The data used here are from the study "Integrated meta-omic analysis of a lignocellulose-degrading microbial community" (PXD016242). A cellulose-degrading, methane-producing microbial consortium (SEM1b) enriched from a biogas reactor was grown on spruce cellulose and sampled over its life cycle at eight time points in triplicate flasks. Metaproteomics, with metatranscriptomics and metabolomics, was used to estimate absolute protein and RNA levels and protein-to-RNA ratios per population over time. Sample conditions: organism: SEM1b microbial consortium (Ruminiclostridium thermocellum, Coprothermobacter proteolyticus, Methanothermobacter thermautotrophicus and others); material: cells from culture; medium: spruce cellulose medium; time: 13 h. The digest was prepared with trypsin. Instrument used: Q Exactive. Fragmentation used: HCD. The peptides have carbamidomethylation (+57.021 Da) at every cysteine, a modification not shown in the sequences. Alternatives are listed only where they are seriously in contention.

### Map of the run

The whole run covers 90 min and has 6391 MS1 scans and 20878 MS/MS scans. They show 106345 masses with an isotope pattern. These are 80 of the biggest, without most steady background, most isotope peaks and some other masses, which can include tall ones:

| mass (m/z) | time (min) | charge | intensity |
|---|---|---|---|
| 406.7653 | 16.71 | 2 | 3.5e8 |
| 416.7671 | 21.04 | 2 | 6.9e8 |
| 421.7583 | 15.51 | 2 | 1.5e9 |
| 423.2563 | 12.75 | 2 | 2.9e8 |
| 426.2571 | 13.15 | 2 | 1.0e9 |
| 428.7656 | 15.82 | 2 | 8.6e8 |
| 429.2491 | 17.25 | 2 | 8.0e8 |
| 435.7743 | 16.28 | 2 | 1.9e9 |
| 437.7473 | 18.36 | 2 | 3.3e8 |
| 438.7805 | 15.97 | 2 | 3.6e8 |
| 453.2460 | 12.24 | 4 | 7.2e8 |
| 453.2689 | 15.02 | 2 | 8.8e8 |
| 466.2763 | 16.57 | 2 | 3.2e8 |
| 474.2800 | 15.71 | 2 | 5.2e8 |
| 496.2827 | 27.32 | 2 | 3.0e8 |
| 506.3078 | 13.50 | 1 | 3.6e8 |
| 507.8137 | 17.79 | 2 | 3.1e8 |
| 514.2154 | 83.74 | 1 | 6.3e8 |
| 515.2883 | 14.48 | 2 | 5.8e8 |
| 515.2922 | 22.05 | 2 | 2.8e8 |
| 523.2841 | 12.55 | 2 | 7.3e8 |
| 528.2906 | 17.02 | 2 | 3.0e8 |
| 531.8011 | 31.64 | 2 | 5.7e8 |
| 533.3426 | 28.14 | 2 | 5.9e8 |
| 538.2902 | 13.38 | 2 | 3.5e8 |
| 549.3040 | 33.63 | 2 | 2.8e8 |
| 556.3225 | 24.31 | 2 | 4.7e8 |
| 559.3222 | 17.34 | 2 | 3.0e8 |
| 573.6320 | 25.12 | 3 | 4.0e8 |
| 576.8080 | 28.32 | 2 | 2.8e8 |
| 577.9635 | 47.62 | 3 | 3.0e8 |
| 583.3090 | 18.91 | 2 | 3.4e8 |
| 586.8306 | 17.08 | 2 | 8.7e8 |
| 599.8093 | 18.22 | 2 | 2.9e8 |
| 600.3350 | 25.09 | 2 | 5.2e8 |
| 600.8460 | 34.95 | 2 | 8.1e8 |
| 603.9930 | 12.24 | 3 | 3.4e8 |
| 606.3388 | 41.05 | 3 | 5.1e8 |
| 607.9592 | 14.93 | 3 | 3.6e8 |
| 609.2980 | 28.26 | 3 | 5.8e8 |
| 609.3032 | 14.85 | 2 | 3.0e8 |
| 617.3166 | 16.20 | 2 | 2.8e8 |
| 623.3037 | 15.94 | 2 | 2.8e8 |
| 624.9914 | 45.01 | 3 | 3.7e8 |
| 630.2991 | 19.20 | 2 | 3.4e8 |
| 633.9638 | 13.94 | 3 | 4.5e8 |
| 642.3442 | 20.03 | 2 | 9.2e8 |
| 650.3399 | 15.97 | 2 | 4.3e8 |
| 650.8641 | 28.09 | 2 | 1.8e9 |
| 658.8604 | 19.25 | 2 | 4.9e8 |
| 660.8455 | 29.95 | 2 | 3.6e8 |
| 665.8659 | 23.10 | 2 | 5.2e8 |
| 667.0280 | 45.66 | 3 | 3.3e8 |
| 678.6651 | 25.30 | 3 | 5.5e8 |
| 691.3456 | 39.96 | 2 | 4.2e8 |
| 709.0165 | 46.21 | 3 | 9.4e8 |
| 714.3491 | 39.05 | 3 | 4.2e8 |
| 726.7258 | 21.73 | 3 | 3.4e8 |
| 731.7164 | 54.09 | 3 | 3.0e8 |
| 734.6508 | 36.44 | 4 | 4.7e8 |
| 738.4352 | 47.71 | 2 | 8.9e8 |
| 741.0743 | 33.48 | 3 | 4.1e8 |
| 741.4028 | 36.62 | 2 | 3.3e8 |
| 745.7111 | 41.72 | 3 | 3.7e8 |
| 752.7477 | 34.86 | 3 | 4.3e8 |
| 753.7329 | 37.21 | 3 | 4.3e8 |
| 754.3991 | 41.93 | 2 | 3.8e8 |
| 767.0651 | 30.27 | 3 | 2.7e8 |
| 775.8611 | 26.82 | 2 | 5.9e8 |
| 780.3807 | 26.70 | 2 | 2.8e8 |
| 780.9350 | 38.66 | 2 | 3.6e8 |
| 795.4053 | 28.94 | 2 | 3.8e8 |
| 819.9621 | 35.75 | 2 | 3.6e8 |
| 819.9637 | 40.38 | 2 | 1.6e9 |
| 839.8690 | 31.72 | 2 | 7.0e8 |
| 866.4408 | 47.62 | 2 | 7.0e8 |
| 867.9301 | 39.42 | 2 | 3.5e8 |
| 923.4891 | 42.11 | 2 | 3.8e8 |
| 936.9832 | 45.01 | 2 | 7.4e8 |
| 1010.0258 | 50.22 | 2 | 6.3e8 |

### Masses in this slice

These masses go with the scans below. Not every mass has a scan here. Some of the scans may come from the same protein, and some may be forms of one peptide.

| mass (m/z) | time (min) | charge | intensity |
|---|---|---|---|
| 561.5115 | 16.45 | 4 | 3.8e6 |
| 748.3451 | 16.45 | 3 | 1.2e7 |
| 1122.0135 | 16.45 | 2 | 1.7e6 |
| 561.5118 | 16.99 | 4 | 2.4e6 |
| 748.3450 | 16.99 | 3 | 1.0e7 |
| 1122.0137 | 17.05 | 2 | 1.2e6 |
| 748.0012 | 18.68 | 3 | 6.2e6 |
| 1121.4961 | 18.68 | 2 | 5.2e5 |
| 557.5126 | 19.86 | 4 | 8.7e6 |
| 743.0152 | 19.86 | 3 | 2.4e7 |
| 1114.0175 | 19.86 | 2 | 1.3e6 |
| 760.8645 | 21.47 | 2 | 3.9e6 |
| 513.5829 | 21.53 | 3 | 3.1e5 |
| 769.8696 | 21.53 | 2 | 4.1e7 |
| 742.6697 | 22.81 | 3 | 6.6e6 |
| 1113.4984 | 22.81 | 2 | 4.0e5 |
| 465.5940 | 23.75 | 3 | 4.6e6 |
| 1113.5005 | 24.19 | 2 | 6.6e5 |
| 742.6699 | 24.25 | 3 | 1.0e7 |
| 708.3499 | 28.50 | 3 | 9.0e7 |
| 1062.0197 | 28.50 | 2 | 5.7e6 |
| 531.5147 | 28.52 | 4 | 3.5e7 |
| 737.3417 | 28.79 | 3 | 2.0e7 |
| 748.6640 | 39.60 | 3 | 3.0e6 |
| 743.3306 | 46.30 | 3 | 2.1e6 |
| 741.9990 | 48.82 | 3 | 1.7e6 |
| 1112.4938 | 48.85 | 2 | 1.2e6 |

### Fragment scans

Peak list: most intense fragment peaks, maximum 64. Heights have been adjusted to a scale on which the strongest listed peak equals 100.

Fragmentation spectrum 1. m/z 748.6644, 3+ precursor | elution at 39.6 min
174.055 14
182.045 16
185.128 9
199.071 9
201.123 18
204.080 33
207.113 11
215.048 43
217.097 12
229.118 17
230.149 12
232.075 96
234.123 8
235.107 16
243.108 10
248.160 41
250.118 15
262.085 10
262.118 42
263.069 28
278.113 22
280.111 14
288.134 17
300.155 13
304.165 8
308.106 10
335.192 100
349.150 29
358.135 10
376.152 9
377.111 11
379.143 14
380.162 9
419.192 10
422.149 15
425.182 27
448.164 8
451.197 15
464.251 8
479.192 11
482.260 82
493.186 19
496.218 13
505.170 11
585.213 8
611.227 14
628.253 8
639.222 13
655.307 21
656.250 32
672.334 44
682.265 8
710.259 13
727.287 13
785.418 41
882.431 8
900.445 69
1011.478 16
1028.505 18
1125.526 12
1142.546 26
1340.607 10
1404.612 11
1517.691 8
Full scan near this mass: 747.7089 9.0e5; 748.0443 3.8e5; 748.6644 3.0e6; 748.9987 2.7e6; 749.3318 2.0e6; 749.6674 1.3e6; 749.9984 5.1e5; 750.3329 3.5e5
Suggested sequence: ACFNYALDM[+15.9949]NQDLW[+3.9949]FSTK
Confidence: 0.90
Source protein: Isocitrate dehydrogenase [NADP] (Cthe_0285, A3DC45, Acetivibrio thermocellus)
Labelled peaks: 248.16 y2 +TK, 335.19 y3 +S, 482.26 y4 +F, 672.33 y5 +W[+3.9949], 785.42 y6 +L, 900.45 y7 +D, 1028.51 y8 +Q, 1142.55 y9 +N, 1404.61 y11 +DM[+15.9949], 1517.69 y12 +L, 232.08 b2 +AC, 379.14 b3 +F, 493.19 b4 +N, 656.25 b5 +Y, 727.29 b6 +A, 230.15 y2-H2O, 464.25 y4-H2O, 655.31 y5-NH3, 882.43 y7-H2O, 1011.48 y8-NH3, 1125.53 y9-NH3, 1340.61 y11-CH4SO, 639.22 b5-NH3, 710.26 b6-NH3, 204.08 a2, 628.25 a5, 185.13 internal AL, 201.12 internal LD-CO, 207.11 internal YA-CO, 229.12 internal LD, 234.12 internal FN-CO, 235.11 internal YA, 243.11 internal NQ, 250.12 internal NY-CO, 262.09 internal M[+15.9949]N, 262.12 internal FN, 263.07 internal DM[+15.9949], 278.11 internal NY, 280.11 internal CF-CO, 300.16 internal ALD, 304.17 internal LW[+3.9949], 308.11 internal CF, 349.15 internal NYA, 358.14 internal NQD, 376.15 internal LDM[+15.9949], 377.11 internal DM[+15.9949]N, 419.19 internal DLW[+3.9949], 422.15 internal CFN, 425.18 internal FNY, 496.22 internal FNYA, 505.17 internal DM[+15.9949]NQ, 585.21 internal CFNY

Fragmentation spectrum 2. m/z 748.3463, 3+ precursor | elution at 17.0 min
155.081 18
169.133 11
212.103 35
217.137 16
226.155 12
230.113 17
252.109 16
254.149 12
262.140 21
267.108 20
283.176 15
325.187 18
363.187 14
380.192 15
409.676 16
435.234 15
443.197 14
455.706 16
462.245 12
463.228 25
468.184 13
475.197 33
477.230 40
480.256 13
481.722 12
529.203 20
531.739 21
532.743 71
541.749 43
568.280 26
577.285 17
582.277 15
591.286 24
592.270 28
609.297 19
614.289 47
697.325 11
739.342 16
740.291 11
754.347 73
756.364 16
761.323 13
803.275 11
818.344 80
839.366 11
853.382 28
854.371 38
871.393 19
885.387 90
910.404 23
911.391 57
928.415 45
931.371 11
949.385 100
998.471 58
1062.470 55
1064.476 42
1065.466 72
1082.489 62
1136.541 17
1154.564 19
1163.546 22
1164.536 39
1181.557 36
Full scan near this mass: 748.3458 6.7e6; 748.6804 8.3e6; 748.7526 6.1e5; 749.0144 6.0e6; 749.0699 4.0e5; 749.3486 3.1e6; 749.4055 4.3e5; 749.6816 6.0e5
Suggested sequence: QTIHEFDGPGVIMGM[+15.9949]HNTDK
Confidence: 0.99
Source protein: Isocitrate dehydrogenase [NADP] (Cthe_0285, A3DC45, Acetivibrio thermocellus)
Labelled peaks: 262.14 y2 +DK, 363.19 y3 +T, 477.23 y4 +N, 614.29 y5 +H, 761.32 y6 +M[+15.9949], 818.34 y7 +G, 409.68 y7++, 949.39 y8 +M, 475.20 y8++, 1062.47 y9 +I, 531.74 y9++, 230.11 b2 +QT, 480.26 b4 +IH, 609.30 b5 +E, 756.36 b6 +F, 871.39 b7 +D, 928.42 b8 +G, 1082.49 b10 +PG, 541.75 b10++, 1181.56 b11 +V, 591.29 b11++, 697.33 y6-CH4SO, 754.35 y7-CH4SO, 885.39 y8-CH4SO, 931.37 y8-H2O, 443.20 y8-CH4SO++, 998.47 y9-CH4SO, 1154.56 y11-CH4SO, 212.10 b2-H2O, 325.19 b3-H2O, 462.25 b4-H2O, 463.23 b4-NH3, 592.27 b5-NH3, 739.34 b6-NH3, 853.38 b7-H2O, 854.37 b7-NH3, 910.40 b8-H2O, 911.39 b8-NH3, 455.71 b8-H2O++, 1064.48 b10-H2O, 1065.47 b10-NH3, 532.74 b10-H2O++, 1163.55 b11-H2O, 1164.54 b11-NH3, 582.28 b11-H2O++, 155.08 internal GP, 252.11 internal HN, 254.15 internal PGV, 267.11 internal HE, 380.19 internal IHE, 468.18 internal HNTD, 529.20 internal HEFD

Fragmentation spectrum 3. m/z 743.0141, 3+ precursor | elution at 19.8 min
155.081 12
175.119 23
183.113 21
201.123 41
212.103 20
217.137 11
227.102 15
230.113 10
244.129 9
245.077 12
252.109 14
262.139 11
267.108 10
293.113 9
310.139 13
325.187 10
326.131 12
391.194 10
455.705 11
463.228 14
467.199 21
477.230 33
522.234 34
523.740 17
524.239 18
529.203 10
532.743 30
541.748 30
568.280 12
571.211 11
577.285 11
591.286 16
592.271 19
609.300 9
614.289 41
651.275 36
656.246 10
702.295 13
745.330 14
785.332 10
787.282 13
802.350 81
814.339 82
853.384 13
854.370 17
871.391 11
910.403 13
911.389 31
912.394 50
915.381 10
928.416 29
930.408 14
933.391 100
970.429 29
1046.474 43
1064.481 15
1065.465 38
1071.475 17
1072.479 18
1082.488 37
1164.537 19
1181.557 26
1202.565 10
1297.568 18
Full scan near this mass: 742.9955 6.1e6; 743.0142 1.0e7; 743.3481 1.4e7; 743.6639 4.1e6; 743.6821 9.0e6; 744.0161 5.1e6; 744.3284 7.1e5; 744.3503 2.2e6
Compared with scan 2, this peptide measures about 16.00 Da lighter. Shared peaks include scan 2's b8, b10, b10++, b11, b11++, y2, y4 and y5. Moved by the same mass, divided by the ion's charge: that scan's y6 to 745.33, y7 to 802.35, y8 to 933.39, y8++ to 467.20, y9 to 1046.47.
Suggested sequence: QTIHEFDGPGVIMGMHNTDK
Confidence: 0.99
Source protein: Isocitrate dehydrogenase [NADP] (Cthe_0285, A3DC45, Acetivibrio thermocellus)
Labelled peaks: 262.14 y2 +DK, 477.23 y4 +NT, 614.29 y5 +H, 745.33 y6 +M, 802.35 y7 +G, 933.39 y8 +M, 467.20 y8++, 1046.47 y9 +I, 523.74 y9++, 1202.57 y11 +GV, 230.11 b2 +QT, 609.30 b5 +IHE, 871.39 b7 +FD, 928.42 b8 +G, 1082.49 b10 +PG, 541.75 b10++, 1181.56 b11 +V, 591.29 b11++, 244.13 y2-H2O, 915.38 y8-H2O, 212.10 b2-H2O, 325.19 b3-H2O, 463.23 b4-NH3, 592.27 b5-NH3, 853.38 b7-H2O, 854.37 b7-NH3, 910.40 b8-H2O, 911.39 b8-NH3, 455.71 b8-H2O++, 1064.48 b10-H2O, 1065.47 b10-NH3, 532.74 b10-H2O++, 1164.54 b11-NH3, 155.08 internal GP, 252.11 internal HN, 267.11 internal HE, 326.13 internal GMH, 529.20 internal HEFD, 524.24 y9++ isotope
Looks chimeric with: EVDEDKVDPETGVYEMTDR (3+), giving 175.12 y1, 391.19 y3, 522.23 y4, 651.28 y5, 814.34 y6, 930.41 b8, 970.43 y8, 1071.48 y9, 1297.57 y11

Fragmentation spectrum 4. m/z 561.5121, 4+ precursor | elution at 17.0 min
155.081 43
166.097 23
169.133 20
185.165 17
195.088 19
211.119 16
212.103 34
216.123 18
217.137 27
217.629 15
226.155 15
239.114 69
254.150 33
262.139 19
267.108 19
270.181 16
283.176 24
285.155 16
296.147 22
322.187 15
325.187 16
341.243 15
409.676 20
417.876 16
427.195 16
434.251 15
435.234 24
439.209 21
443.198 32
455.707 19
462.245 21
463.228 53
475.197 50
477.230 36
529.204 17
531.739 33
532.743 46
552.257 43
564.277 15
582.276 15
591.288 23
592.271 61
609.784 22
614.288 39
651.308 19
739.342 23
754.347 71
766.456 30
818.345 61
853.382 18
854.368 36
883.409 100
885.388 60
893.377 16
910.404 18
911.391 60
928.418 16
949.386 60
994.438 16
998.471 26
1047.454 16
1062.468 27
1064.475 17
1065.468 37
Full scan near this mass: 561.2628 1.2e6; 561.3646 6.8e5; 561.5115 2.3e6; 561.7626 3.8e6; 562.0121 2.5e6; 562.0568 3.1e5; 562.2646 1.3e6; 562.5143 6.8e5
The same neutral mass as scan 2, at another charge and at about the same time. Shared peaks include that scan's y4, y5, y7, y7++, y8, y8++, y9 and y9++.
Suggested sequence: QTIHEFDGPGVIMGM[+15.9949]HNTDK
Confidence: 0.90
Source protein: Isocitrate dehydrogenase [NADP] (Cthe_0285, A3DC45, Acetivibrio thermocellus)
Labelled peaks: 262.14 y2 +DK, 477.23 y4 +NT, 614.29 y5 +H, 818.35 y7 +GM[+15.9949], 409.68 y7++, 949.39 y8 +M, 475.20 y8++, 1062.47 y9 +I, 531.74 y9++, 609.78 y11++ +GV, 439.21 y12+++ +P, 928.42 b8, 591.29 b11++ +PGV, 754.35 y7-CH4SO, 885.39 y8-CH4SO, 443.20 y8-CH4SO++, 998.47 y9-CH4SO, 212.10 b2-H2O, 325.19 b3-H2O, 462.25 b4-H2O, 463.23 b4-NH3, 592.27 b5-NH3, 296.15 b5-H2O++, 739.34 b6-NH3, 853.38 b7-H2O, 854.37 b7-NH3, 427.20 b7-H2O++, 910.40 b8-H2O, 911.39 b8-NH3, 455.71 b8-H2O++, 1064.48 b10-H2O, 1065.47 b10-NH3, 532.74 b10-H2O++, 582.28 b11-H2O++, 155.08 internal GP, 239.11 internal HE-CO, 254.15 internal PGV, 267.11 internal HE, 270.18 internal GVI, 529.20 internal HEFD

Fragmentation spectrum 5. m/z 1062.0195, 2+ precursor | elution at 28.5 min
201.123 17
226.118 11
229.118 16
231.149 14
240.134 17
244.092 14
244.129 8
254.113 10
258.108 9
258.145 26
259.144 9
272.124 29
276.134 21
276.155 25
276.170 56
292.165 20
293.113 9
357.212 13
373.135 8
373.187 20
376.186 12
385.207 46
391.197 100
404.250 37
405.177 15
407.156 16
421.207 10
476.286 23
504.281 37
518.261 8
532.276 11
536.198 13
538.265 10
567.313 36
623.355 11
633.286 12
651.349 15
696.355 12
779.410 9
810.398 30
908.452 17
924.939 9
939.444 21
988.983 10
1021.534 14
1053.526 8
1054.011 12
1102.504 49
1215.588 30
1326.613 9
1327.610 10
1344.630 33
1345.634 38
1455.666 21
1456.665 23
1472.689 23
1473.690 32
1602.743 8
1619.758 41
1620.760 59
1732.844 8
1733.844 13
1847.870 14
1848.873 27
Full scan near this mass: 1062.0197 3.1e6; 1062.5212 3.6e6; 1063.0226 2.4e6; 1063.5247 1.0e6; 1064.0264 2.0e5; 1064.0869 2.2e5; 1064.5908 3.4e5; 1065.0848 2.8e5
Suggested sequence: FKDIFQEIYENEYKEK
Confidence: 0.99
Source protein: Isocitrate dehydrogenase [NADP] (Cthe_0285, A3DC45, Acetivibrio thermocellus)
Labelled peaks: 276.16 y2 +EK, 404.25 y3 +K, 567.31 y4 +Y, 696.36 y5 +E, 810.40 y6 +N, 939.44 y7 +E, 1102.50 y8 +Y, 1215.59 y9 +I, 1344.63 y10 +E, 1472.69 y11 +Q, 1619.76 y12 +F, 1732.84 y13 +I, 276.17 b2 +FK, 391.20 b3 +D, 504.28 b4 +I, 651.35 b5 +F, 779.41 b6 +Q, 908.45 b7 +E, 1021.53 b8 +I, 1847.87 b14, 258.15 y2-H2O, 1326.61 y10-H2O, 1327.61 y10-NH3, 1455.67 y11-NH3, 1602.74 y12-NH3, 259.14 b2-NH3, 373.19 b3-H2O, 476.29 a4, 623.36 a5, 201.12 internal DI-CO, 229.12 internal DI, 244.09 internal EN, 244.13 internal KD, 258.11 internal QE, 276.13 internal FQ, 292.17 internal YK, 293.11 internal YE, 357.21 internal KDI, 373.14 internal ENE, 376.19 internal DIF, 405.18 internal FQE, 407.16 internal YEN, 421.21 internal EYK, 518.26 internal IFQE, 536.20 internal YENE, 1345.63 y10 isotope, 1456.67 y11-NH3 isotope, 1473.69 y11 isotope, 1620.76 y12 isotope, 1733.84 y13 isotope, 1848.87 b14 isotope

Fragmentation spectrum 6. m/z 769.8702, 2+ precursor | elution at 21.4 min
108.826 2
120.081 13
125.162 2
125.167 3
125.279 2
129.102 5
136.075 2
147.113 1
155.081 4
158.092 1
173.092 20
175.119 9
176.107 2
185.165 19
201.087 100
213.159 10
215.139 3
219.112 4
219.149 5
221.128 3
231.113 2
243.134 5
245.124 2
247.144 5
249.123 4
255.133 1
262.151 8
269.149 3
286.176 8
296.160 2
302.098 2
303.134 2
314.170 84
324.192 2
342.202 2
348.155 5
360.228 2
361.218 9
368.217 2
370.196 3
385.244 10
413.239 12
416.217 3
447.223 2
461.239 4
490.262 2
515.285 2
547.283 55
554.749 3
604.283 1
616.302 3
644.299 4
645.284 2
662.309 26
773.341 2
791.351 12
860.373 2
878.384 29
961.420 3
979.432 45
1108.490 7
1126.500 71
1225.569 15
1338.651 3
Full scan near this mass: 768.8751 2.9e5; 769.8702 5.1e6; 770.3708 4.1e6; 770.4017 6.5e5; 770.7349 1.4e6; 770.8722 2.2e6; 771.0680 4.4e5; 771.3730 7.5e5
Suggested sequence: AELVFTSEN[+0.9840]GEVSR
Confidence: 0.99
Source protein: Isocitrate dehydrogenase [NADP] (Cthe_0285, A3DC45, Acetivibrio thermocellus)
Labelled peaks: 175.12 y1 +R, 262.15 y2 +S, 361.22 y3 +V, 490.26 y4 +E, 547.28 y5 +G, 662.31 y6 +N[+0.9840], 791.35 y7 +E, 878.38 y8 +S, 979.43 y9 +T, 1126.50 y10 +F, 1225.57 y11 +V, 1338.65 y12 +L, 201.09 b2 +AE, 314.17 b3 +L, 413.24 b4 +V, 158.09 y1-NH3, 245.12 y2-NH3, 644.30 y6-H2O, 645.28 y6-NH3, 773.34 y7-H2O, 860.37 y8-H2O, 961.42 y9-H2O, 1108.49 y10-H2O, 554.75 y10-H2O++, 604.28 y11-H2O++, 296.16 b3-H2O, 173.09 a2, 286.18 a3, 385.24 a4, 185.17 internal LV-CO, 213.16 internal LV, 215.14 internal EL-CO, 219.15 internal VF-CO, 221.13 internal FT-CO, 231.11 internal FT-H2O, 243.13 internal EL, 247.14 internal VF, 249.12 internal FT, 302.10 internal EN[+0.9840]G, 324.19 internal ELV-H2O, 342.20 internal ELV, 360.23 internal LVF, 120.08 F immonium

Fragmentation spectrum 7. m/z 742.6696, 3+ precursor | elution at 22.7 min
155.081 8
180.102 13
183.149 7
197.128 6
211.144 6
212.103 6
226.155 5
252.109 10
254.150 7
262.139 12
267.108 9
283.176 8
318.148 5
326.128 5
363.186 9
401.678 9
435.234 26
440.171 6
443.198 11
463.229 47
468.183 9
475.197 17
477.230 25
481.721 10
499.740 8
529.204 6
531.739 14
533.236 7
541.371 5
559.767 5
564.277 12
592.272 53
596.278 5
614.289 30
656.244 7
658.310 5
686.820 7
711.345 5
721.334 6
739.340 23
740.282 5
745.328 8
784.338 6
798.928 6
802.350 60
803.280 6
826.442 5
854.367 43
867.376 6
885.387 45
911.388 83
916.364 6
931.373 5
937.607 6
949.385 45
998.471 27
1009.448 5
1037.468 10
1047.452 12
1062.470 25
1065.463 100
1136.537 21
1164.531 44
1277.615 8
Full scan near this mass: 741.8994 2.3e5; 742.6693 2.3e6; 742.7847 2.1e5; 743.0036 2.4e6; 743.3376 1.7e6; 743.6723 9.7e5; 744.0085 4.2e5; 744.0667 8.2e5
Compared with scan 2, this peptide measures about 17.03 Da lighter. The peaks in common include scan 2's y2, y3, y4, y5, y8, y8++, y9 and y9++. Moved by the same mass: scan 2's b4 to 463.23, b5 to 592.27, b6 to 739.34, b7 to 854.37, b8 to 911.39.
Suggested sequence: [-17.0265]-QTIHEFDGPGVIM[+15.9949]GMHNTDK
Confidence: 0.99
Source protein: Isocitrate dehydrogenase [NADP] (Cthe_0285, A3DC45, Acetivibrio thermocellus)
Labelled peaks: 262.14 y2 +DK, 363.19 y3 +T, 477.23 y4 +N, 614.29 y5 +H, 745.33 y6 +M, 802.35 y7 +G, 401.68 y7++, 949.39 y8 +M[+15.9949], 475.20 y8++, 1062.47 y9 +I, 531.74 y9++, 658.31 y12++ +PGV, 686.82 y13++ +G, 463.23 b4, 592.27 b5 +E, 739.34 b6 +F, 854.37 b7 +D, 911.39 b8 +G, 1065.46 b10 +PG, 533.24 b10++, 1164.53 b11 +V, 1277.62 b12 +I, 596.28 y5-H2O, 784.34 y7-H2O, 885.39 y8-CH4SO, 931.37 y8-H2O, 443.20 y8-CH4SO++, 998.47 y9-CH4SO, 499.74 y9-CH4SO++, 721.33 b6-H2O, 1047.45 b10-H2O, 435.23 a4, 564.28 a5, 711.35 a6, 1037.47 a10, 1136.54 a11, 155.08 internal GP, 212.10 internal GPG, 252.11 internal HN, 254.15 internal PGV, 267.11 internal HE, 318.15 internal IM[+15.9949]G, 326.13 internal GMH, 440.17 internal GMHN, 468.18 internal HNTD, 529.20 internal HEFD

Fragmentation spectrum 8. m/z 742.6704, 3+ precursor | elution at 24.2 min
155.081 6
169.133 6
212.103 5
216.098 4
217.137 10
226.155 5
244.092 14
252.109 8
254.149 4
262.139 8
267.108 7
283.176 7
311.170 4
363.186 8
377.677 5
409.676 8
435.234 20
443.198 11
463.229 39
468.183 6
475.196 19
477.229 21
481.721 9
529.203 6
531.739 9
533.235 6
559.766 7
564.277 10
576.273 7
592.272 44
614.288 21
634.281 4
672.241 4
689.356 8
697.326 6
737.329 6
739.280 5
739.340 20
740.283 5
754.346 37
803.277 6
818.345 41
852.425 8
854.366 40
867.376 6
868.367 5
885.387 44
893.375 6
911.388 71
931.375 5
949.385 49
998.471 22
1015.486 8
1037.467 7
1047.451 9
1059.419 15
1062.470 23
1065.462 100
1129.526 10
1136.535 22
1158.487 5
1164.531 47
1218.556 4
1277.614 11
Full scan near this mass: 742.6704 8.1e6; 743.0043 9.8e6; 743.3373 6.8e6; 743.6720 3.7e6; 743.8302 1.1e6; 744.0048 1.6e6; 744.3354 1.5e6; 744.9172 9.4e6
The same precursor as scan 7. A modification may sit on another residue here, which would move the fragments between the two sites. Shared peaks include that scan's y2, y3, y4, y5, y8, y8++, y9 and y9++.
Suggested sequence: [-17.0265]-QTIHEFDGPGVIMGM[+15.9949]HNTDK
Confidence: 0.99
Source protein: Isocitrate dehydrogenase [NADP] (Cthe_0285, A3DC45, Acetivibrio thermocellus)
Labelled peaks: 262.14 y2 +DK, 363.19 y3 +T, 477.23 y4 +N, 614.29 y5 +H, 818.35 y7 +GM[+15.9949], 409.68 y7++, 949.39 y8 +M, 475.20 y8++, 1062.47 y9 +I, 531.74 y9++, 1218.56 y11 +GV, 634.28 y17+++, 463.23 b4, 592.27 b5 +E, 739.34 b6 +F, 854.37 b7 +D, 911.39 b8 +G, 1065.46 b10 +PG, 533.24 b10++, 1164.53 b11 +V, 1277.61 b12 +I, 697.33 y6-CH4SO, 754.35 y7-CH4SO, 377.68 y7-CH4SO++, 885.39 y8-CH4SO, 931.38 y8-H2O, 443.20 y8-CH4SO++, 998.47 y9-CH4SO, 893.38 b8-H2O, 1047.45 b10-H2O, 435.23 a4, 564.28 a5, 1037.47 a10, 1136.54 a11, 155.08 internal GP, 212.10 internal GPG, 216.10 internal NT, 252.11 internal HN, 254.15 internal PGV, 267.11 internal HE, 311.17 internal GPGV, 468.18 internal HNTD, 529.20 internal HEFD

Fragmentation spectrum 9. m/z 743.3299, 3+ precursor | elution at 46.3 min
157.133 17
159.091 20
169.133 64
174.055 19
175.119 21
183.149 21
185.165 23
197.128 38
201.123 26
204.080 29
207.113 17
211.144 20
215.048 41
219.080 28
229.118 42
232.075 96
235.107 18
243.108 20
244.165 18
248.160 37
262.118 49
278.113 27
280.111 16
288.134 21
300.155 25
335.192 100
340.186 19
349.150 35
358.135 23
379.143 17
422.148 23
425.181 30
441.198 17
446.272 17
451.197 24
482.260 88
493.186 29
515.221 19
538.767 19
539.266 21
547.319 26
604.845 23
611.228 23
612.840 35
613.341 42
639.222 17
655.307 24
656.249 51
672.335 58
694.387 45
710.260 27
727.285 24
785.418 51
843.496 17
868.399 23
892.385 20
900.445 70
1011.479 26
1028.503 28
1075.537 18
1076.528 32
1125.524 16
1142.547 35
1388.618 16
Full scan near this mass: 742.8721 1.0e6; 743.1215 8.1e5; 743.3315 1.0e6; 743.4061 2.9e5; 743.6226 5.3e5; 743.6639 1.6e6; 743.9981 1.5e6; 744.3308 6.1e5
Compared with scan 1, this peptide measures about 16.00 Da lighter. Recurring here: scan 1's y2, y3, y4, y5, y6, y7, y8 and y9. Moved by the same mass: scan 1's y11 to 1388.62.
Suggested sequence: ACFNYALDMNQDLW[+3.9949]FSTK
Confidence: 0.90
Source protein: Isocitrate dehydrogenase [NADP] (Cthe_0285, A3DC45, Acetivibrio thermocellus)
Labelled peaks: 248.16 y2 +TK, 335.19 y3 +S, 482.26 y4 +F, 672.34 y5 +W[+3.9949], 785.42 y6 +L, 900.45 y7 +D, 1028.50 y8 +Q, 1142.55 y9 +N, 1388.62 y11 +DM, 868.40 y14++ +YAL, 232.08 b2 +AC, 379.14 b3 +F, 493.19 b4 +N, 656.25 b5 +Y, 727.29 b6 +A, 655.31 y5-NH3, 1011.48 y8-NH3, 1125.52 y9-NH3, 639.22 b5-NH3, 710.26 b6-NH3, 204.08 a2, 201.12 internal LD-CO, 207.11 internal YA-CO, 229.12 internal LD, 235.11 internal YA, 243.11 internal NQ, 262.12 internal FN, 278.11 internal NY, 300.16 internal ALD, 349.15 internal NYA, 358.14 internal NQD, 422.15 internal CFN, 425.18 internal FNY, 159.09 W immonium

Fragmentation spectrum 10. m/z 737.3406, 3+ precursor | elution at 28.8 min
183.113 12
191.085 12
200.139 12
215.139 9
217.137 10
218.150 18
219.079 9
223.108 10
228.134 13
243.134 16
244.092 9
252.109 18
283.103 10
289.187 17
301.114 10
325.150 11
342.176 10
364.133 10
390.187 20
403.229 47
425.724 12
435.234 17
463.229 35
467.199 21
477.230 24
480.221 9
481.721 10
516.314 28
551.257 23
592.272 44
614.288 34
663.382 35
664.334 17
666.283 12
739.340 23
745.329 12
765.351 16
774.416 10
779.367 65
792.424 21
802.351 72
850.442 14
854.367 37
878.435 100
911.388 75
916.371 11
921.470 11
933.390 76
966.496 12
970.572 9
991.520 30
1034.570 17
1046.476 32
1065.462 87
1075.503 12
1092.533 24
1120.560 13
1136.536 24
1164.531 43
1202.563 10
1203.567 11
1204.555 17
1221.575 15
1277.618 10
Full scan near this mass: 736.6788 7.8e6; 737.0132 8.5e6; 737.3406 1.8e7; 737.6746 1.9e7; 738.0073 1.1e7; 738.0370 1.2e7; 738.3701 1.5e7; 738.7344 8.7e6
Relative to scan 7, this peptide measures about 15.99 Da lighter. Recurring here: that scan's b8, b10, b11, b12, y4, y5, y6 and y7. Moved by the same mass, divided by the ion's charge: that scan's y8 to 933.39, y8++ to 467.20, y9 to 1046.48.
Suggested sequence: [-17.0265]-QTIHEFDGPGVIMGMHNTDK
Confidence: 0.99
Source protein: Isocitrate dehydrogenase [NADP] (Cthe_0285, A3DC45, Acetivibrio thermocellus)
Labelled peaks: 477.23 y4, 614.29 y5 +H, 745.33 y6 +M, 802.35 y7 +G, 933.39 y8 +M, 467.20 y8++, 1046.48 y9 +I, 1202.56 y11 +GV, 463.23 b4, 592.27 b5 +E, 739.34 b6 +F, 854.37 b7 +D, 911.39 b8 +G, 1065.46 b10 +PG, 1164.53 b11 +V, 1277.62 b12 +I, 916.37 y8-NH3, 435.23 a4, 1136.54 a11, 215.14 internal TI, 252.11 internal HN, 1203.57 y11 isotope
Looks chimeric with: LGEHNIDVLEGNEQFINAAK (3+), giving 218.15 y2, 289.19 y3, 403.23 y4, 516.31 y5, 551.26 b5, 663.38 y6, 779.37 b7, 878.44 b8, 991.52 b9, 1120.56 b10

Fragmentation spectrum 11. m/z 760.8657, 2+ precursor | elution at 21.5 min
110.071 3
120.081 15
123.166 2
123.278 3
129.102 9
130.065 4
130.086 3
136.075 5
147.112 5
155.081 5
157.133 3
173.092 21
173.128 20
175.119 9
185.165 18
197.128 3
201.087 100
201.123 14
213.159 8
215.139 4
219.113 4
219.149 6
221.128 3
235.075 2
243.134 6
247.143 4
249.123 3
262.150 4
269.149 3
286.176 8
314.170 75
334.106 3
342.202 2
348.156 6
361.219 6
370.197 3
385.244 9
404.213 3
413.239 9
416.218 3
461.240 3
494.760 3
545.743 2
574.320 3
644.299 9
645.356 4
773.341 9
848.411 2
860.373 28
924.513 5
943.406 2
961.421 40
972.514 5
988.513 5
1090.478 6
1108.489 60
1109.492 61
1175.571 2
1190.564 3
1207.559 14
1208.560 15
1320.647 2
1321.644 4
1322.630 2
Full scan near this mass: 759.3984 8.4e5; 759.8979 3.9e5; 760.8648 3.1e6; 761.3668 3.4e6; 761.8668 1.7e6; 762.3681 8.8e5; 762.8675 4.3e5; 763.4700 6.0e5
Against scan 6, the neutral mass is about 18.01 Da lighter. The peaks in common include that scan's b2, b3, b4, y1, y2 and y3. Moved by the same mass: scan 6's y6 to 644.30, y7 to 773.34, y8 to 860.37, y9 to 961.42, y10 to 1108.49.
Suggested sequence: AELVFTSEN[-17.0265]GEVSR
Confidence: 0.70
Source protein: Isocitrate dehydrogenase [NADP] (Cthe_0285, A3DC45, Acetivibrio thermocellus), if the peptide is right
Labelled peaks: 175.12 y1 +R, 262.15 y2 +S, 361.22 y3 +V, 644.30 y6 +N[-17.0265]GE, 773.34 y7 +E, 860.37 y8 +S, 961.42 y9 +T, 1108.49 y10 +F, 1207.56 y11 +V, 1320.65 y12 +L, 201.09 b2 +AE, 314.17 b3 +L, 413.24 b4 +V, 943.41 y9-H2O, 1090.48 y10-H2O, 545.74 y10-H2O++, 173.09 a2, 286.18 a3, 385.24 a4, 185.17 internal LV-CO, 213.16 internal LV, 215.14 internal EL-CO, 219.15 internal VF-CO, 221.13 internal FT-CO, 243.13 internal EL, 247.14 internal VF, 249.12 internal FT, 342.20 internal ELV, 120.08 F immonium, 1109.49 y10 isotope, 1208.56 y11 isotope

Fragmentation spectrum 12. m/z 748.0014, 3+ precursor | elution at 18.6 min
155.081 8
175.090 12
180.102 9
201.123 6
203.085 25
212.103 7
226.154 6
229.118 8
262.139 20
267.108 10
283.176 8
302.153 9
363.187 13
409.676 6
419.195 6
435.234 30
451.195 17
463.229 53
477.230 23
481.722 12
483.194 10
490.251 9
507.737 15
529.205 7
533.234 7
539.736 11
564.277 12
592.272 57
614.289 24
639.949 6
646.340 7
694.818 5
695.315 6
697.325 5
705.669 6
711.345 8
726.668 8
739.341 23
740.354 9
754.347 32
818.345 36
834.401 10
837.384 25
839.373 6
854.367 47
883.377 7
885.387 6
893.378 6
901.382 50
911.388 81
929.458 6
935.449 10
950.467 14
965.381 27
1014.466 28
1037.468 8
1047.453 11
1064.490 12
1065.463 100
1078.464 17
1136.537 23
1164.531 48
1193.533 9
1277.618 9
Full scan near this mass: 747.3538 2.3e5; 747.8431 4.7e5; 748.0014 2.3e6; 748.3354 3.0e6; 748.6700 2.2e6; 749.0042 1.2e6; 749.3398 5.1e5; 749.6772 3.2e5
Relative to scan 8, this peptide measures about 15.99 Da heavier. Shared peaks include that scan's b11, b12, y2, y3, y4, y5, y7 and y7++. Moved by the same mass, divided by the ion's charge: that scan's y8 to 965.38, y8++ to 483.19, y9 to 1078.46, y9++ to 539.74.
Suggested sequence: [-17.0265]-QTIHEFDGPGVIM[+15.9949]GM[+15.9949]HNTDK
Confidence: 0.99
Source protein: Isocitrate dehydrogenase [NADP] (Cthe_0285, A3DC45, Acetivibrio thermocellus)
Labelled peaks: 262.14 y2 +DK, 363.19 y3 +T, 477.23 y4 +N, 614.29 y5 +H, 818.35 y7 +GM[+15.9949], 409.68 y7++, 965.38 y8 +M[+15.9949], 483.19 y8++, 1078.46 y9 +I, 539.74 y9++, 694.82 y13++, 463.23 b4, 592.27 b5 +E, 739.34 b6 +F, 854.37 b7 +D, 911.39 b8 +G, 1065.46 b10 +PG, 533.23 b10++, 1164.53 b11 +V, 1277.62 b12 +I, 697.33 y6-CH4SO, 754.35 y7-CH4SO, 901.38 y8-CH4SO, 451.20 y8-CH4SO++, 1014.47 y9-CH4SO, 507.74 y9-CH4SO++, 893.38 b8-H2O, 1047.45 b10-H2O, 435.23 a4, 564.28 a5, 711.35 a6, 1037.47 a10, 1136.54 a11, 726.67 parent-CH4SO+++, 155.08 internal GP, 212.10 internal GPG, 267.11 internal HE, 529.21 internal HEFD, 695.32 y13++ isotope

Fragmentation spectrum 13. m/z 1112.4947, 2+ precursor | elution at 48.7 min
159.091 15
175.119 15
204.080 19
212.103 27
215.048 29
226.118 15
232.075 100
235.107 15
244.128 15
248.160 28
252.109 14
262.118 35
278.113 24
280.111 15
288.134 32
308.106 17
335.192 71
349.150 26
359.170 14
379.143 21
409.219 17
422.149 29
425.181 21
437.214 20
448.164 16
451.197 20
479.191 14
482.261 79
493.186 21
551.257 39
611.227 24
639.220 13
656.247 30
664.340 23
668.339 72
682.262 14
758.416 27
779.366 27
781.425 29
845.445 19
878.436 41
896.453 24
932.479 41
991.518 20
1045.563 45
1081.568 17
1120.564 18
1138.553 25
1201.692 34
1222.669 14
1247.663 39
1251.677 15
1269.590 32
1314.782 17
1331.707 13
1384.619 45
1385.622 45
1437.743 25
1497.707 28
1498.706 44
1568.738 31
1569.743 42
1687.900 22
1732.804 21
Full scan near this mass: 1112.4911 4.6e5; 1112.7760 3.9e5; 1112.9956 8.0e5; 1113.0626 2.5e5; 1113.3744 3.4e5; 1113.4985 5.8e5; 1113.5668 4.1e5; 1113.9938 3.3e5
Against scan 9, this peptide measures about 3.99 Da lighter. Recurring here: that scan's b2, b3, b4, b5, y2, y3 and y4. Shifted by that mass: scan 9's y5 to 668.34, y6 to 781.43, y7 to 896.45, y9 to 1138.55, y11 to 1384.62.
Suggested sequence: ACFNYALDMNQDLWFSTK
Confidence: 0.99
Source protein: Isocitrate dehydrogenase [NADP] (Cthe_0285, A3DC45, Acetivibrio thermocellus)
Labelled peaks: 248.16 y2 +TK, 335.19 y3 +S, 482.26 y4 +F, 668.34 y5 +W, 781.43 y6 +L, 896.45 y7 +D, 1138.55 y9 +NQ, 1269.59 y10 +M, 1384.62 y11 +D, 1497.71 y12 +L, 1568.74 y13 +A, 232.08 b2 +AC, 379.14 b3 +F, 493.19 b4 +N, 656.25 b5 +Y, 878.44 y7-H2O, 639.22 b5-NH3, 204.08 a2, 235.11 internal YA, 262.12 internal FN, 278.11 internal NY, 280.11 internal CF-CO, 308.11 internal CF, 349.15 internal NYA, 422.15 internal CFN, 425.18 internal FNY, 159.09 W immonium, 1385.62 y11 isotope, 1498.71 y12 isotope, 1569.74 y13 isotope

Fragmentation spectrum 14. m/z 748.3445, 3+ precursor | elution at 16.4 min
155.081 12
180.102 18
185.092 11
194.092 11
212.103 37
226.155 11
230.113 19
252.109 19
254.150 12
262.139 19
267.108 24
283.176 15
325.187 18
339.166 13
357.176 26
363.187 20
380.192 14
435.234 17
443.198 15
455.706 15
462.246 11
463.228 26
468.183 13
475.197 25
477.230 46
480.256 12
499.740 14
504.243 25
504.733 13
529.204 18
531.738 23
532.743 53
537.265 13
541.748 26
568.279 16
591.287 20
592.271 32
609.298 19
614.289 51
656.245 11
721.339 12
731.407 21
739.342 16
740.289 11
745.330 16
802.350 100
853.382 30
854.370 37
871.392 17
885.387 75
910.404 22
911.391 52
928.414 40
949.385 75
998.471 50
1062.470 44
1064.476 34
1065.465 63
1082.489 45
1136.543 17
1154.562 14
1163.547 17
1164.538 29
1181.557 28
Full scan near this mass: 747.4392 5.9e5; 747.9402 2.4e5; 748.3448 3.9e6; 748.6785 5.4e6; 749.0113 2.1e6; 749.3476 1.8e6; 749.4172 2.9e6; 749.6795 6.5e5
The same precursor as scan 2. A modification may sit on another residue here, which would move the fragments between the two sites. Shared peaks include scan 2's y2, y3, y4, y5, y8, y8++, y9 and y9++.
Suggested sequence: QTIHEFDGPGVIM[+15.9949]GMHNTDK
Confidence: 0.99
Source protein: Isocitrate dehydrogenase [NADP] (Cthe_0285, A3DC45, Acetivibrio thermocellus)
Labelled peaks: 262.14 y2 +DK, 363.19 y3 +T, 477.23 y4 +N, 614.29 y5 +H, 745.33 y6 +M, 802.35 y7 +G, 949.39 y8 +M[+15.9949], 475.20 y8++, 1062.47 y9 +I, 531.74 y9++, 230.11 b2 +QT, 480.26 b4 +IH, 609.30 b5 +E, 871.39 b7 +FD, 928.41 b8 +G, 1082.49 b10 +PG, 541.75 b10++, 1181.56 b11 +V, 591.29 b11++, 721.34 b13++ +IM[+15.9949], 885.39 y8-CH4SO, 443.20 y8-CH4SO++, 998.47 y9-CH4SO, 499.74 y9-CH4SO++, 1154.56 y11-CH4SO, 212.10 b2-H2O, 325.19 b3-H2O, 462.25 b4-H2O, 463.23 b4-NH3, 592.27 b5-NH3, 739.34 b6-NH3, 853.38 b7-H2O, 854.37 b7-NH3, 910.40 b8-H2O, 911.39 b8-NH3, 455.71 b8-H2O++, 1064.48 b10-H2O, 1065.47 b10-NH3, 532.74 b10-H2O++, 1163.55 b11-H2O, 1164.54 b11-NH3, 155.08 internal GP, 252.11 internal HN, 254.15 internal PGV, 267.11 internal HE, 380.19 internal IHE, 468.18 internal HNTD, 529.20 internal HEFD

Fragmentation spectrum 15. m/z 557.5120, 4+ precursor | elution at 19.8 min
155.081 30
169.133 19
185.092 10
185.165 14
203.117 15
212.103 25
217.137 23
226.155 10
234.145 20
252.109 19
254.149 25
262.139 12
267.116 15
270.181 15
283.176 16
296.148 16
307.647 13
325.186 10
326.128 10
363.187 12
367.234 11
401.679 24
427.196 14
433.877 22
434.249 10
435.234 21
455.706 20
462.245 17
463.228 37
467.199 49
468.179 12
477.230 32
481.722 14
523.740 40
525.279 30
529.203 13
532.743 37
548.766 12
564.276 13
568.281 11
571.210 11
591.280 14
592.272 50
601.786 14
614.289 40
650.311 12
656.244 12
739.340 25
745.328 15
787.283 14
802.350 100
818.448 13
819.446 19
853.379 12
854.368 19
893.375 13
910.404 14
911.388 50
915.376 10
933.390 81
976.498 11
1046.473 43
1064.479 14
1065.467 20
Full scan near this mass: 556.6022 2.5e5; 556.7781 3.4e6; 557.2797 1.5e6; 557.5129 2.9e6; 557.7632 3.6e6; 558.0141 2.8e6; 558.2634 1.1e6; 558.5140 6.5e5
Same neutral mass as scan 3, in a different charge state and at about the same time. The peaks in common include scan 3's y4, y5, y6, y7, y8, y8++, y9 and y9++.
Suggested sequence: QTIHEFDGPGVIMGMHNTDK
Confidence: 0.99
Source protein: Isocitrate dehydrogenase [NADP] (Cthe_0285, A3DC45, Acetivibrio thermocellus)
Labelled peaks: 262.14 y2 +DK, 363.19 y3 +T, 477.23 y4 +N, 614.29 y5 +H, 307.65 y5++, 745.33 y6 +M, 802.35 y7 +G, 401.68 y7++, 933.39 y8 +M, 467.20 y8++, 1046.47 y9 +I, 523.74 y9++, 601.79 y11++ +GV, 650.31 y12++ +P, 433.88 y12+++, 591.28 b11++, 915.38 y8-H2O, 212.10 b2-H2O, 325.19 b3-H2O, 462.25 b4-H2O, 463.23 b4-NH3, 592.27 b5-NH3, 296.15 b5-H2O++, 739.34 b6-NH3, 853.38 b7-H2O, 854.37 b7-NH3, 427.20 b7-H2O++, 910.40 b8-H2O, 911.39 b8-NH3, 455.71 b8-H2O++, 1064.48 b10-H2O, 1065.47 b10-NH3, 532.74 b10-H2O++, 155.08 internal GP, 252.11 internal HN, 254.15 internal PGV, 270.18 internal GVI, 326.13 internal GMH, 367.23 internal PGVI, 529.20 internal HEFD

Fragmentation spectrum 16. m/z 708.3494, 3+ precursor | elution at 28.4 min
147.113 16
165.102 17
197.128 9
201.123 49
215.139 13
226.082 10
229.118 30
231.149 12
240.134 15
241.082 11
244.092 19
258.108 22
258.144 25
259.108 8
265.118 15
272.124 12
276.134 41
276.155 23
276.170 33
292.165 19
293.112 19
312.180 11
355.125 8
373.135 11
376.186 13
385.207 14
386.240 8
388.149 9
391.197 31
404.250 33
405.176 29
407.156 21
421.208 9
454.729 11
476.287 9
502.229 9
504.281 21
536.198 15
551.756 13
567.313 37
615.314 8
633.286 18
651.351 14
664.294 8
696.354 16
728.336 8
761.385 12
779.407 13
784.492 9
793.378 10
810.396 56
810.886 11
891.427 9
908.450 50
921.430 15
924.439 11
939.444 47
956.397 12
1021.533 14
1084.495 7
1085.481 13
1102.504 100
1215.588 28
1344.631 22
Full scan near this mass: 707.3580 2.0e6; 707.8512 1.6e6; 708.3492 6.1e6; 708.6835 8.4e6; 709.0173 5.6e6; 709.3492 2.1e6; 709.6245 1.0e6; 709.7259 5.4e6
Same neutral mass as scan 5, at another charge and at about the same time. The peaks in common include that scan's y3, y4, y5, y6, y7, y8, y9 and y10.
Suggested sequence: FKDIFQEIYENEYKEK
Confidence: 0.99
Source protein: Isocitrate dehydrogenase [NADP] (Cthe_0285, A3DC45, Acetivibrio thermocellus)
Labelled peaks: 147.11 y1 +K, 276.16 y2 +E, 404.25 y3 +K, 567.31 y4 +Y, 696.35 y5 +E, 810.40 y6 +N, 939.44 y7 +E, 1102.50 y8 +Y, 551.76 y8++, 1215.59 y9 +I, 1344.63 y10 +E, 276.17 b2 +FK, 391.20 b3 +D, 504.28 b4 +I, 651.35 b5 +F, 779.41 b6 +Q, 908.45 b7 +E, 454.73 b7++, 1021.53 b8 +I, 924.44 b14++, 258.14 y2-H2O, 386.24 y3-H2O, 793.38 y6-NH3, 921.43 y7-H2O, 1084.50 y8-H2O, 1085.48 y8-NH3, 728.34 y11-NH3++, 891.43 b7-NH3, 476.29 a4, 201.12 internal DI-CO, 226.08 internal EN-H2O, 229.12 internal DI, 244.09 internal EN, 258.11 internal QE, 265.12 internal YE-CO, 276.13 internal FQ, 292.17 internal YK, 293.11 internal YE, 355.13 internal ENE-H2O, 373.14 internal ENE, 376.19 internal DIF, 405.18 internal FQE, 407.16 internal YEN, 421.21 internal EYK, 536.20 internal YENE

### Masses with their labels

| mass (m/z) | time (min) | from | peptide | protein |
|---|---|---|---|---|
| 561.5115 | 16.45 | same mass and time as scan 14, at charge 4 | QTIHEFDGPGVIM[+15.9949]GMHNTDK | Isocitrate dehydrogenase [NADP] (A3DC45) |
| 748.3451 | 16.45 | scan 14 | QTIHEFDGPGVIM[+15.9949]GMHNTDK | Isocitrate dehydrogenase [NADP] (A3DC45) |
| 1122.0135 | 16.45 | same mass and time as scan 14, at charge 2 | QTIHEFDGPGVIM[+15.9949]GMHNTDK | Isocitrate dehydrogenase [NADP] (A3DC45) |
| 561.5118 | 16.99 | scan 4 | QTIHEFDGPGVIMGM[+15.9949]HNTDK | Isocitrate dehydrogenase [NADP] (A3DC45) |
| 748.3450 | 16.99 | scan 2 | QTIHEFDGPGVIMGM[+15.9949]HNTDK | Isocitrate dehydrogenase [NADP] (A3DC45) |
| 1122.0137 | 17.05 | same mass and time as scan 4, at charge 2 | QTIHEFDGPGVIMGM[+15.9949]HNTDK | Isocitrate dehydrogenase [NADP] (A3DC45) |
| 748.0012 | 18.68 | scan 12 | [-17.0265]-QTIHEFDGPGVIM[+15.9949]GM[+15.9949]HNTDK | Isocitrate dehydrogenase [NADP] (A3DC45) |
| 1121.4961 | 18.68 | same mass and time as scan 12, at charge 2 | [-17.0265]-QTIHEFDGPGVIM[+15.9949]GM[+15.9949]HNTDK | Isocitrate dehydrogenase [NADP] (A3DC45) |
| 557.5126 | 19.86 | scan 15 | QTIHEFDGPGVIMGMHNTDK | Isocitrate dehydrogenase [NADP] (A3DC45) |
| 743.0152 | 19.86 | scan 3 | QTIHEFDGPGVIMGMHNTDK | Isocitrate dehydrogenase [NADP] (A3DC45) |
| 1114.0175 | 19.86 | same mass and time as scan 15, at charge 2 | QTIHEFDGPGVIMGMHNTDK | Isocitrate dehydrogenase [NADP] (A3DC45) |
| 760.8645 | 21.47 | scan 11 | AELVFTSEN[-17.0265]GEVSR (uncertain) | Isocitrate dehydrogenase [NADP] (A3DC45), if the peptide is right |
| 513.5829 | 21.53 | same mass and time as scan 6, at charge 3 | AELVFTSEN[+0.9840]GEVSR | Isocitrate dehydrogenase [NADP] (A3DC45) |
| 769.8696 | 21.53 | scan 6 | AELVFTSEN[+0.9840]GEVSR | Isocitrate dehydrogenase [NADP] (A3DC45) |
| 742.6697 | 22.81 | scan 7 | [-17.0265]-QTIHEFDGPGVIM[+15.9949]GMHNTDK | Isocitrate dehydrogenase [NADP] (A3DC45) |
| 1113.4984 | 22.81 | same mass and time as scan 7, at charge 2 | [-17.0265]-QTIHEFDGPGVIM[+15.9949]GMHNTDK | Isocitrate dehydrogenase [NADP] (A3DC45) |
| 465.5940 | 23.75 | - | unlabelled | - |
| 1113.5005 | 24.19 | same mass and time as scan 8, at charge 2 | [-17.0265]-QTIHEFDGPGVIMGM[+15.9949]HNTDK | Isocitrate dehydrogenase [NADP] (A3DC45) |
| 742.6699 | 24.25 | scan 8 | [-17.0265]-QTIHEFDGPGVIMGM[+15.9949]HNTDK | Isocitrate dehydrogenase [NADP] (A3DC45) |
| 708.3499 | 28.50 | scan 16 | FKDIFQEIYENEYKEK | Isocitrate dehydrogenase [NADP] (A3DC45) |
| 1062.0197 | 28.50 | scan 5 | FKDIFQEIYENEYKEK | Isocitrate dehydrogenase [NADP] (A3DC45) |
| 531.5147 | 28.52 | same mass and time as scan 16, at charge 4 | FKDIFQEIYENEYKEK | Isocitrate dehydrogenase [NADP] (A3DC45) |
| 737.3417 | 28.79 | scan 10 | [-17.0265]-QTIHEFDGPGVIMGMHNTDK | Isocitrate dehydrogenase [NADP] (A3DC45) |
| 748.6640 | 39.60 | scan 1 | ACFNYALDM[+15.9949]NQDLW[+3.9949]FSTK | Isocitrate dehydrogenase [NADP] (A3DC45) |
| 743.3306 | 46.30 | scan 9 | ACFNYALDMNQDLW[+3.9949]FSTK | Isocitrate dehydrogenase [NADP] (A3DC45) |
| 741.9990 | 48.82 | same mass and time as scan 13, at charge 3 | ACFNYALDMNQDLWFSTK | Isocitrate dehydrogenase [NADP] (A3DC45) |
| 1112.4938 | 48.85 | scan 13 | ACFNYALDMNQDLWFSTK | Isocitrate dehydrogenase [NADP] (A3DC45) |

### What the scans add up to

- Scans 1, 2, 3, 4, 5, 6, 7, 8, 9, 10, 12, 13, 14, 15 and 16: 4 peptides of Isocitrate dehydrogenase [NADP] (Cthe_0285, A3DC45, Acetivibrio thermocellus). These scans cover residues 152-185, 193-210 and 221-236 of its 402 residues. Scan 11 may belong here too.